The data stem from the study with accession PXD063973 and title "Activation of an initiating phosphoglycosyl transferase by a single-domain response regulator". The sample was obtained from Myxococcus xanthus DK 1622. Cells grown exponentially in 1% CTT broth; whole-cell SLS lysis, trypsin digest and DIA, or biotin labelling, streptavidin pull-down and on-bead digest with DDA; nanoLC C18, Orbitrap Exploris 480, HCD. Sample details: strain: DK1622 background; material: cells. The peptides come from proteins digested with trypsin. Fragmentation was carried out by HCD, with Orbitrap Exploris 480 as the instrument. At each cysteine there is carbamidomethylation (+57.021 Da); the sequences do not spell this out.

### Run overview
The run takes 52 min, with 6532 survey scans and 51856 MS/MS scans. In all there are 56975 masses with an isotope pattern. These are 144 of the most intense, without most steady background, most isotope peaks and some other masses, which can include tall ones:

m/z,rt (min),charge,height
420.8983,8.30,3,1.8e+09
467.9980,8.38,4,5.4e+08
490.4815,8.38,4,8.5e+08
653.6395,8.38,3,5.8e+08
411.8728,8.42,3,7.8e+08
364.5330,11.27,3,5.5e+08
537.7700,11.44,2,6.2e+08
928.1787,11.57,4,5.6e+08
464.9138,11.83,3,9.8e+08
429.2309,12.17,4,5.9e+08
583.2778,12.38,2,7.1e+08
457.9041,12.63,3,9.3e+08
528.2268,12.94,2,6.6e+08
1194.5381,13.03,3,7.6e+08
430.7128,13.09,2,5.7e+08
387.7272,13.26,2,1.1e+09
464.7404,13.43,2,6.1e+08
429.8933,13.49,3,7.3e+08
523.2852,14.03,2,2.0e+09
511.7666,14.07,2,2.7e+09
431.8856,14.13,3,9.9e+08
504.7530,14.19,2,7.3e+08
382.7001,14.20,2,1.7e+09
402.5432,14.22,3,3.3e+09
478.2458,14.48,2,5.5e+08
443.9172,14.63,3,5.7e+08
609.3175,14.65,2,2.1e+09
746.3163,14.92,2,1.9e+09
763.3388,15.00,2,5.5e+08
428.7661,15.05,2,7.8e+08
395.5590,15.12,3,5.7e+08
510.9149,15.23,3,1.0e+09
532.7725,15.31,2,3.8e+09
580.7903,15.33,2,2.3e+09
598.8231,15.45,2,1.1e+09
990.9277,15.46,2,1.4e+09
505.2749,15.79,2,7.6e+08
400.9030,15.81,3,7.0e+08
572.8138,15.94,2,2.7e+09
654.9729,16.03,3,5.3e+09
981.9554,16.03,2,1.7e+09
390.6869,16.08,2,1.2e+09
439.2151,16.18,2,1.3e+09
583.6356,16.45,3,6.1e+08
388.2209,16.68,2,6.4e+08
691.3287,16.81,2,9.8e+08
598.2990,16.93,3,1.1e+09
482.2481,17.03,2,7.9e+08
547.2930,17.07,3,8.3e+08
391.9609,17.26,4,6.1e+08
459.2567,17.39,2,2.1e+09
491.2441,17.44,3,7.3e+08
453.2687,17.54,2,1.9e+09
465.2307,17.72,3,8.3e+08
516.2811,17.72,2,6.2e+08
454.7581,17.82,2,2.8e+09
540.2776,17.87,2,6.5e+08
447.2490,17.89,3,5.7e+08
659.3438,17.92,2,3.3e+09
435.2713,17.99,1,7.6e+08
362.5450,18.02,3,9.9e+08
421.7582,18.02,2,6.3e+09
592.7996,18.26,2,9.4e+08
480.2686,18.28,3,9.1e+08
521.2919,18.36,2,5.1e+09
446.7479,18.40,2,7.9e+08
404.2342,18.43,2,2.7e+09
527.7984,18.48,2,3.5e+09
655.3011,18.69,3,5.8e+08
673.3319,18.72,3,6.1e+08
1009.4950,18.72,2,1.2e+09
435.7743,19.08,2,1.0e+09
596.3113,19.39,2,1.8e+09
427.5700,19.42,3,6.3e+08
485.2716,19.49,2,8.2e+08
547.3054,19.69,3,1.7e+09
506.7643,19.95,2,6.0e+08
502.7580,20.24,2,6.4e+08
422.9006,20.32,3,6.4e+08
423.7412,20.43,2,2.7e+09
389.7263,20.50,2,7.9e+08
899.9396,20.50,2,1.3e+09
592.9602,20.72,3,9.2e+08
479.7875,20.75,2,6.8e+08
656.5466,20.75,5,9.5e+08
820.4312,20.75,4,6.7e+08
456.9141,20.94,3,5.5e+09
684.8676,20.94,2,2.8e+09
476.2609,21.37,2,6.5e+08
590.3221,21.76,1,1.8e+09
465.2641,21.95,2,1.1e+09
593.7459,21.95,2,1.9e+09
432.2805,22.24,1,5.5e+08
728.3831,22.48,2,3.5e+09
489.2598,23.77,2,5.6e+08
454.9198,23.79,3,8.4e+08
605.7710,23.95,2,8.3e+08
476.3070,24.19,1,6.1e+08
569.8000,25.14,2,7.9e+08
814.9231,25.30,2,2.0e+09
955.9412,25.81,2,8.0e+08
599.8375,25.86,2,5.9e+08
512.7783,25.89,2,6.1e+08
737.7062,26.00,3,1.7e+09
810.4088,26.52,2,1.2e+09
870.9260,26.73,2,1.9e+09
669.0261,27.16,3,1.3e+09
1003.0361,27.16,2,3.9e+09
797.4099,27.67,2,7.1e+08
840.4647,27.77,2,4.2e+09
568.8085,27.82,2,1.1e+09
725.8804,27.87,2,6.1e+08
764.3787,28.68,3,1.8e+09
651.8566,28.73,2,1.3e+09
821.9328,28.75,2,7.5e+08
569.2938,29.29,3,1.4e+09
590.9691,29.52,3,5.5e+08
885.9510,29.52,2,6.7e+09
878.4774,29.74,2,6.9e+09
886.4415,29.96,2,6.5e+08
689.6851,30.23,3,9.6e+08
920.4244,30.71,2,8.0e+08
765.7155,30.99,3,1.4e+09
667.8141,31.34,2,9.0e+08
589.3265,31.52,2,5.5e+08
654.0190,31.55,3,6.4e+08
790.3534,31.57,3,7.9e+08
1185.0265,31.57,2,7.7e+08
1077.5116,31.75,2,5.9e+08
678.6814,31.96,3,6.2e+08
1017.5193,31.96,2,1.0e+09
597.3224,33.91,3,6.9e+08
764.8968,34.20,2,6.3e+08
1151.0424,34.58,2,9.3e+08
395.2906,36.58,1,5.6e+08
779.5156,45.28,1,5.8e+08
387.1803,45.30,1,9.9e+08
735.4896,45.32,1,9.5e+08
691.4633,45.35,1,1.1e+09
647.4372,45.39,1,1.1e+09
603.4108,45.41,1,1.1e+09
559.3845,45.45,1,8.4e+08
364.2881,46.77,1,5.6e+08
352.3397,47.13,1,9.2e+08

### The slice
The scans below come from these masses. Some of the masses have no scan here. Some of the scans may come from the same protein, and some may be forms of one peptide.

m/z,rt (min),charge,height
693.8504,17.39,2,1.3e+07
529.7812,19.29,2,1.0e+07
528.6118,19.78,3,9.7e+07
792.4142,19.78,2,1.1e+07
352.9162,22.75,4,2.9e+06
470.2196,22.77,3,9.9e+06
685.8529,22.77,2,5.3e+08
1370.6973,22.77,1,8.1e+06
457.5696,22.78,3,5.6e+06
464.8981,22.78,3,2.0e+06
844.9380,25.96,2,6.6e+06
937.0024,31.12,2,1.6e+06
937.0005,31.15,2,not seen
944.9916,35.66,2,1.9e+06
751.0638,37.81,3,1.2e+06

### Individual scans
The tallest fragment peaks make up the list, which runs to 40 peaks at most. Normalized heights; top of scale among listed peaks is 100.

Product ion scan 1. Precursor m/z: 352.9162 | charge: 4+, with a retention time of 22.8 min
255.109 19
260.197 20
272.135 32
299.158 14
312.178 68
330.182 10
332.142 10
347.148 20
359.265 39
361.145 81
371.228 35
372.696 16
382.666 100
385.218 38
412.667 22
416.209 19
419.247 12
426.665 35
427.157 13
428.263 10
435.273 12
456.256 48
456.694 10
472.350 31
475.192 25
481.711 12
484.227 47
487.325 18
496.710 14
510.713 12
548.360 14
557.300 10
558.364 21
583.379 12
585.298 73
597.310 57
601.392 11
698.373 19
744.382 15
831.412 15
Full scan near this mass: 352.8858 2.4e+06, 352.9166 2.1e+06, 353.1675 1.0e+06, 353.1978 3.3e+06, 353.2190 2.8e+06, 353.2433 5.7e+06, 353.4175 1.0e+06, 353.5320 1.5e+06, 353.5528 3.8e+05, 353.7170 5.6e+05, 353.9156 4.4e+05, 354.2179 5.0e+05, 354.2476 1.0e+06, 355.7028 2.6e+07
Peak identities:
- 260.197: y2
- 456.694: y8(2+)
- 371.228: y3-H2O
Proposed peptide: SPQLAGEMPAELK with a calcium ion in place of two protons (+37.947 Da); the site is not settled
Est. probability: 30%
Next best: none of these 70%

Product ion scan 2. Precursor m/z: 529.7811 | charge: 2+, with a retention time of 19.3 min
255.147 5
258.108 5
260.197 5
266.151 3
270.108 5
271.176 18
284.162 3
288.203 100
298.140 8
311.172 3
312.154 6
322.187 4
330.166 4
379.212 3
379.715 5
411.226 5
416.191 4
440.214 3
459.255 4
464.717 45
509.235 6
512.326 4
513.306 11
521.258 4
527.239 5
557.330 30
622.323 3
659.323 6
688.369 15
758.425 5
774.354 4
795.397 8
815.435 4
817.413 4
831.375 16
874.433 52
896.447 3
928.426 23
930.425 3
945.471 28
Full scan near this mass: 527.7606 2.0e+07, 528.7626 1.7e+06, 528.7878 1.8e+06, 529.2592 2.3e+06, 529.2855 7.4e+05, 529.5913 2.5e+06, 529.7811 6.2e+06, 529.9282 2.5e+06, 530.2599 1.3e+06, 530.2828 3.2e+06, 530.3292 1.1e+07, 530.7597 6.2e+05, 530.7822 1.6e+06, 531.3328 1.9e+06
Peak identities:
- 260.197: y2
- 557.330: y5
- 688.369: y6
- 817.413: y7
- 874.433: y8
- 945.471: y9
- 258.108: AGE internal
- 298.140: PAE internal
- 411.226: PAEL internal
Proposed peptide: LAGEMPAELK
Est. probability: 99%

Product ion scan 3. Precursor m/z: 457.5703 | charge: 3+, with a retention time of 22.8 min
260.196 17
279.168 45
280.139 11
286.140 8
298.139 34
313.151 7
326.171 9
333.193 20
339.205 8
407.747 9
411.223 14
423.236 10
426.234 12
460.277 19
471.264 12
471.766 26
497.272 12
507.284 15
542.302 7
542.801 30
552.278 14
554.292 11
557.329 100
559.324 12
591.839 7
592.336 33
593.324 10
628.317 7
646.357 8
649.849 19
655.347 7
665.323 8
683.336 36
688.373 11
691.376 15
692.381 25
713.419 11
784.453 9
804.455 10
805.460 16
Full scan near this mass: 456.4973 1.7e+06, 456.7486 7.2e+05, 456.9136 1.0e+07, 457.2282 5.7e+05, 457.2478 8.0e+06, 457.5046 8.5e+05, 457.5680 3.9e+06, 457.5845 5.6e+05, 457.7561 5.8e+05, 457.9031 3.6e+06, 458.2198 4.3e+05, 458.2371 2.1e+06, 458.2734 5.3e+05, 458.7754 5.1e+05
Compared with scan 2, this peptide measures about 312.14 Da heavier. Shared peaks include that scan's y2, y5 and y6.
Peak identities:
- 260.196: y2
- 460.277: y4
- 557.329: y5
- 279.168: y5(2+)
- 688.373: y6
- 313.151: b3
- 426.234: b4
- 497.272: b5
- 554.292: b6
- 683.336: b7
- 665.323: b7-H2O
- 298.139: PAE internal
- 339.205: PQL internal
- 411.223: PAEL internal
Proposed peptide: SPQLAGEMPAELK
Est. probability: 99%

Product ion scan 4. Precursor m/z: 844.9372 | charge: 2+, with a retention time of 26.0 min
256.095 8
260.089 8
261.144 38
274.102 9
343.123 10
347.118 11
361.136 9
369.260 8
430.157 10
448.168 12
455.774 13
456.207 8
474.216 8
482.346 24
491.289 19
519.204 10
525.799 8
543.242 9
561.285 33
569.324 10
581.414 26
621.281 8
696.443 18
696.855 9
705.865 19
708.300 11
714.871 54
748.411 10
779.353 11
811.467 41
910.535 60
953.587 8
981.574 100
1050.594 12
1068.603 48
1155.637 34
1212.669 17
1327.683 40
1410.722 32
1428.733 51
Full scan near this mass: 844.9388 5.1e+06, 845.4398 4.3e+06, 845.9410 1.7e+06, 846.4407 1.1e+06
Peak identities:
- 261.144: y2
- 621.281: y6
- 708.300: y7
- 369.260: b3
- 482.346: b4
- 581.414: b5
- 696.443: b6
- 811.467: b7
- 910.535: b8
- 455.774: b8(2+)
- 981.574: b9
- 491.289: b9(2+)
- 1068.603: b10
- 1155.637: b11
- 1212.669: b12
- 1327.683: b13
- 1428.733: b14
- 714.871: b14(2+)
- 1050.594: b10-H2O
- 525.799: b10-H2O(2+)
- 569.324: b11-H2O(2+)
- 1410.722: b14-H2O
- 705.865: b14-H2O(2+)
- 256.095: GDT-H2O internal
- 260.089: SGD internal
- 274.102: GDT internal
- 347.118: SSGD internal
- 361.136: SGDT internal
Proposed peptide: RVLIVDDVASSGDTLE
Est. probability: 99%

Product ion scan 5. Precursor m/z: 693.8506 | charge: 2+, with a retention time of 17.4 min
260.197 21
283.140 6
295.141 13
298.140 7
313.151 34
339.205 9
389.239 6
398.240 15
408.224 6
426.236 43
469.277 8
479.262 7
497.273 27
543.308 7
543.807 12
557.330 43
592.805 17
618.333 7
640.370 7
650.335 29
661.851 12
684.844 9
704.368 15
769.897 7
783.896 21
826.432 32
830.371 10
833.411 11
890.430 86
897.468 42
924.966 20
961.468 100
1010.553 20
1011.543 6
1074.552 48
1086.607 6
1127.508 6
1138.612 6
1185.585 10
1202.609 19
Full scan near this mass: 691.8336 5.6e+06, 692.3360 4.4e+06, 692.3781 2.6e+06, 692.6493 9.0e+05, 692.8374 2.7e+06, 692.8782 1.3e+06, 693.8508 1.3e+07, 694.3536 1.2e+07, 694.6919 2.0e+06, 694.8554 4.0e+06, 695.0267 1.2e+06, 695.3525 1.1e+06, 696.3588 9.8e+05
Compared with scan 3, this peptide measures about 16.00 Da heavier. The peaks in common include scan 3's b3, b4, b5, y2 and y5. Shifted by that mass: that scan's y6 to 704.368.
Peak identities:
- 260.197: y2
- 389.239: y3
- 557.330: y5
- 704.368: y6
- 833.411: y7
- 890.430: y8
- 961.468: y9
- 1074.552: y10
- 1202.609: y11
- 650.335: y12(2+)
- 313.151: b3
- 426.236: b4
- 497.273: b5
- 830.371: b8
- 1127.508: b11
- 640.370: y6-CH4SO
- 826.432: y8-CH4SO
- 897.468: y9-CH4SO
- 1010.553: y10-CH4SO
- 1138.612: y11-CH4SO
- 1185.585: y11-NH3
- 592.805: y11-H2O(2+)
- 618.333: y12-CH4SO(2+)
- 295.141: b3-H2O
- 408.224: b4-H2O
- 479.262: b5-H2O
- 398.240: a4
- 469.277: a5
- 661.851: parent-CH4SO(2+)
- 684.844: parent-H2O(2+)
- 298.140: PAE internal
- 339.205: PQL internal
Proposed peptide: SPQLAGEM[+15.9949]PAELK
Est. probability: 99%

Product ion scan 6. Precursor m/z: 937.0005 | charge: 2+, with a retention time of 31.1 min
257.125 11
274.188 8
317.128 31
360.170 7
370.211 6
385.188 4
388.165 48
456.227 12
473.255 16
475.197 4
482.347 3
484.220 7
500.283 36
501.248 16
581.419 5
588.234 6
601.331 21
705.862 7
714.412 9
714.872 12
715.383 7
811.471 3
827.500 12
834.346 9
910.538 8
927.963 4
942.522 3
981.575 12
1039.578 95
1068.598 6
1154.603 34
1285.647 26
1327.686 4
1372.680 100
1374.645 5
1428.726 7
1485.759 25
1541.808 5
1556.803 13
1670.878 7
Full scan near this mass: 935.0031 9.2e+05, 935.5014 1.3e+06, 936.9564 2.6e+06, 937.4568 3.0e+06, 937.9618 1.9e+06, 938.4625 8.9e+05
Relative to scan 4, this peptide measures about 184.13 Da heavier. Shared peaks include that scan's b5, b7, b8, b9, b10, b13, b14 and b14(2+).
Peak identities:
- 482.347: b4
- 581.419: b5
- 811.471: b7
- 910.538: b8
- 981.575: b9
- 1068.598: b10
- 1327.686: b13
- 1428.726: b14
- 714.872: b14(2+)
- 1541.808: b15
- 1670.878: b16
- 705.862: b14-H2O(2+)
Proposed peptide: RVLIVDDVASSGDTLELA
Est. probability: 90%

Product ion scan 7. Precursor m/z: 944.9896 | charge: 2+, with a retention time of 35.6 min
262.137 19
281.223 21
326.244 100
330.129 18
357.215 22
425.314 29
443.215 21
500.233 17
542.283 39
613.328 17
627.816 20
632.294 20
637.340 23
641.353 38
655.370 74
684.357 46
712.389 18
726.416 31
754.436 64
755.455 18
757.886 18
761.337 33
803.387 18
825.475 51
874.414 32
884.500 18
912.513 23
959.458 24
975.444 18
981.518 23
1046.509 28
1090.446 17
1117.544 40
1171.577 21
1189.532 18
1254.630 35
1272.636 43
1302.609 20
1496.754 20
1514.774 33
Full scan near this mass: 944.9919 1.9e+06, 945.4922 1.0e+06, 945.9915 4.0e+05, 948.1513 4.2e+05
Peak identities:
- 262.137: y3
- 326.244: b3
- 425.314: b4
- 655.370: b6
- 754.436: b7
- 825.475: b8
- 912.513: b9
- 1171.577: b12
- 1272.636: b13
- 1514.774: b15
- 357.215: y4-H2O
- 959.458: y10-H2O
- 1046.509: y11-H2O
- 1117.544: y12-H2O
- 981.518: b10-H2O
- 1254.630: b13-H2O
- 1496.754: b15-H2O
- 330.129: VDD internal
- 443.215: IVDD internal
Proposed peptide: VLIVDDVASSGDTLELATA
Est. probability: 99%

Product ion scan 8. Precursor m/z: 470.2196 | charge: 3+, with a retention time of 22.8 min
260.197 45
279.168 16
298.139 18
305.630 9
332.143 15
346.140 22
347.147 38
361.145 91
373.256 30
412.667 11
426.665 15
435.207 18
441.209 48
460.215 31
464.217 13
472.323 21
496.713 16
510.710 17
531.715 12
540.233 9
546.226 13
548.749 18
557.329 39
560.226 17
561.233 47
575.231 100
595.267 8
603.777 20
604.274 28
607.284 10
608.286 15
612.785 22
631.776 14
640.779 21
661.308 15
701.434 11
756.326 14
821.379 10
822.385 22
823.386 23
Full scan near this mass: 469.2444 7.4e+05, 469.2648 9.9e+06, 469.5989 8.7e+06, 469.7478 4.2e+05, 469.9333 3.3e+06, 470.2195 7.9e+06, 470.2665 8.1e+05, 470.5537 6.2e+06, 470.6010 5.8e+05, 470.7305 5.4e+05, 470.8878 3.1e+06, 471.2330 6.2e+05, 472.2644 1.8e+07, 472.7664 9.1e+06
Peak identities:
- 260.197: y2
- 557.329: y5
- 279.168: y5(2+)
- 548.749: y10(2+)
- 612.785: y11(2+)
- 661.308: y12(2+)
- 441.209: y12(3+)
- 603.777: y11-H2O(2+)
- 604.274: y11-NH3(2+)
- 464.217: parent-H2O(3+)
- 298.139: PAE internal
Proposed peptide: SPQLAGEMPAELK plus a calcium ion in place of two protons (+37.947 Da), site not determined
Est. probability: 40%
Next best: none of these 60%

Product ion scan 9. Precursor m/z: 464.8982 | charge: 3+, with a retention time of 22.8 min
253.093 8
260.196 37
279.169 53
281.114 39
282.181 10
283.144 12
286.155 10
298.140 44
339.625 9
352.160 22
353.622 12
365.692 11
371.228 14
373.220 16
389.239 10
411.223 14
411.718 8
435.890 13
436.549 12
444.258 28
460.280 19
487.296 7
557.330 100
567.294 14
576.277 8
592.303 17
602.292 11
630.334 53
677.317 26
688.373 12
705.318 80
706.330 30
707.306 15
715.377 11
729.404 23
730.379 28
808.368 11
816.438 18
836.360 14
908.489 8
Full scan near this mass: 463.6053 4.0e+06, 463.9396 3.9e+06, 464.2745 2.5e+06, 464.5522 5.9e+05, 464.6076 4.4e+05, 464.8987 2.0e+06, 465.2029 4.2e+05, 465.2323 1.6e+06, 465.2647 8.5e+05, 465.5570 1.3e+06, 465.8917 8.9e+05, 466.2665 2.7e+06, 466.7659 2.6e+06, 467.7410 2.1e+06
Peak identities:
- 260.196: y2
- 389.239: y3
- 460.280: y4
- 557.330: y5
- 279.169: y5(2+)
- 688.373: y6
- 435.890: y12(3+)
- 705.318: b7
- 836.360: b8
- 371.228: y3-H2O
- 808.368: a8
- 298.140: PAE internal
- 411.223: PAEL internal
Proposed peptide: SPQLAGEMPAELK with a sodium ion in place of a proton (+21.982 Da) (unlocalised)
Est. probability: 40%
Next best: none of these 60%

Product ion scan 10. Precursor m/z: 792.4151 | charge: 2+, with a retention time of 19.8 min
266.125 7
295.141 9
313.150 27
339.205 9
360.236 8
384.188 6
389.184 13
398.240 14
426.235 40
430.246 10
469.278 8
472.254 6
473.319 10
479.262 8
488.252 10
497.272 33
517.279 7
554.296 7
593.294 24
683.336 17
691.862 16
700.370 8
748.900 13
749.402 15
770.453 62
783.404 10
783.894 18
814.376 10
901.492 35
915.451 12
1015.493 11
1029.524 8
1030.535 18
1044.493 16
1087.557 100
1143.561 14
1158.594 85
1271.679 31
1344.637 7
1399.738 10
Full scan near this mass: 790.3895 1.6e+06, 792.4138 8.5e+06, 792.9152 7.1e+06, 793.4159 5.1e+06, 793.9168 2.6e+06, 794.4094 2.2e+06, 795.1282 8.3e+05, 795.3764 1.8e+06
Relative to scan 3, this peptide measures about 213.13 Da heavier. Shared peaks include scan 3's b3, b4, b5, b6 and b7. Moved by the same mass: scan 3's y2 to 473.319 (y4 here), y5 to 770.453 (y7 here), y6 to 901.492 (y8 here).
Peak identities:
- 360.236: y3
- 473.319: y4
- 770.453: y7
- 901.492: y8
- 1030.535: y9
- 1087.557: y10
- 1158.594: y11
- 1271.679: y12
- 1399.738: y13
- 700.370: y13(2+)
- 748.900: y14(2+)
- 313.150: b3
- 426.235: b4
- 497.272: b5
- 554.296: b6
- 683.336: b7
- 814.376: b8
- 691.862: y13-NH3(2+)
- 295.141: b3-H2O
- 479.262: b5-H2O
- 398.240: a4
- 469.278: a5
- 783.404: parent-H2O(2+)
- 783.894: parent-NH3(2+)
- 339.205: PQL internal
- 749.402: y14(2+) iso1
Proposed peptide: SPQLAGEMPAELKGR
Est. probability: 99%

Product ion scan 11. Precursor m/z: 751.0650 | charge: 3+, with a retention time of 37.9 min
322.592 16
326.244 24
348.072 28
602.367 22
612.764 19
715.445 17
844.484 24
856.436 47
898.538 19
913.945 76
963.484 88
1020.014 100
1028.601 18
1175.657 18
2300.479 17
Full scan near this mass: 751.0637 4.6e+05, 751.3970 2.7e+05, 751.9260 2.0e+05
Peak identities:
- 602.367: y6
- 715.445: y7
- 844.484: y8
- 856.436: y17(2+)
- 913.945: y18(2+)
- 963.484: y19(2+)
- 1020.014: y20(2+)
- 326.244: b3
Proposed peptide: VLIVDDVASSGDTLELATALAR with a sodium ion in place of a proton (+21.982 Da) (unlocalised)
Est. probability: 40%
Next best: none of these 60%

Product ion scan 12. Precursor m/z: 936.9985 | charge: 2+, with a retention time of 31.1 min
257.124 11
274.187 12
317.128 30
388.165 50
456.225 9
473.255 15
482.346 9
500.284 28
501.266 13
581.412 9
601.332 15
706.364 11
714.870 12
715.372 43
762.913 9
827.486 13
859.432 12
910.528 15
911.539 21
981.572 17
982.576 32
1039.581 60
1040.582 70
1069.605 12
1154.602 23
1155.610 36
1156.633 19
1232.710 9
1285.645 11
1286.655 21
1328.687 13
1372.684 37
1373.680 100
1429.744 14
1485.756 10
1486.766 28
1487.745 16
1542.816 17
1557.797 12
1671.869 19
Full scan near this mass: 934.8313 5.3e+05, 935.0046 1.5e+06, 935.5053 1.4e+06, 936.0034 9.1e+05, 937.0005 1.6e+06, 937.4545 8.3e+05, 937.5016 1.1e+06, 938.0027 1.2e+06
The same precursor as scan 6 and at about the same time. Recurring here: that scan's b4, b5, b8, b9 and b14(2+).
Peak identities:
- 482.346: b4
- 581.412: b5
- 910.528: b8
- 981.572: b9
- 714.870: b14(2+)
Proposed peptide: RVLIVDDVASSGDTLELA
Est. probability: 75%
Next best: none of these 25%

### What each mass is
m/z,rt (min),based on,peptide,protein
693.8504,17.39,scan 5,SPQLAGEM[+15.9949]PAELK,Phosphoribosyl transferase domain protein (Q1DDD8)
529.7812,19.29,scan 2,LAGEMPAELK,Phosphoribosyl transferase domain protein (Q1DDD8)
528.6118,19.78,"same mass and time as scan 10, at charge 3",SPQLAGEMPAELKGR,Phosphoribosyl transferase domain protein (Q1DDD8)
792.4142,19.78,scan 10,SPQLAGEMPAELKGR,Phosphoribosyl transferase domain protein (Q1DDD8)
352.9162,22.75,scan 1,"SPQLAGEMPAELK plus a calcium ion in place of two protons (+37.947 Da), site not determined (only a guess)","Phosphoribosyl transferase domain protein (Q1DDD8), if the peptide is right"
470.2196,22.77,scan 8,SPQLAGEMPAELK with a calcium ion in place of two protons (+37.947 Da) (unlocalised) (only a guess),"Phosphoribosyl transferase domain protein (Q1DDD8), if the peptide is right"
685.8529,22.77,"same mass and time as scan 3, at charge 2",SPQLAGEMPAELK,Phosphoribosyl transferase domain protein (Q1DDD8)
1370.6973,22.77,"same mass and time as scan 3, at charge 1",SPQLAGEMPAELK,Phosphoribosyl transferase domain protein (Q1DDD8)
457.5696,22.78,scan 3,SPQLAGEMPAELK,Phosphoribosyl transferase domain protein (Q1DDD8)
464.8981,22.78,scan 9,SPQLAGEMPAELK + a sodium ion in place of a proton (+21.982 Da) (site open) (only a guess),"Phosphoribosyl transferase domain protein (Q1DDD8), if the peptide is right"
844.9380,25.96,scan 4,RVLIVDDVASSGDTLE,Phosphoribosyl transferase domain protein (Q1DDD8)
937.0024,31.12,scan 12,RVLIVDDVASSGDTLELA (uncertain),"Phosphoribosyl transferase domain protein (Q1DDD8), if the peptide is right"
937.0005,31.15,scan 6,RVLIVDDVASSGDTLELA,Phosphoribosyl transferase domain protein (Q1DDD8)
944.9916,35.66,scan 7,VLIVDDVASSGDTLELATA,Phosphoribosyl transferase domain protein (Q1DDD8)
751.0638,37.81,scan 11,"VLIVDDVASSGDTLELATALAR and a sodium ion in place of a proton (+21.982 Da), position not fixed by the fragments (only a guess)","Phosphoribosyl transferase domain protein (Q1DDD8), if the peptide is right"

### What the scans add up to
- Scans 2, 3, 4, 5, 6, 7 and 10: 6 peptides of Phosphoribosyl transferase domain protein (MXAN_1075, Q1DDD8). These scans cover residues 154-188 of its 247 residues. Scans 1, 8, 9, 11 and 12 may belong here too.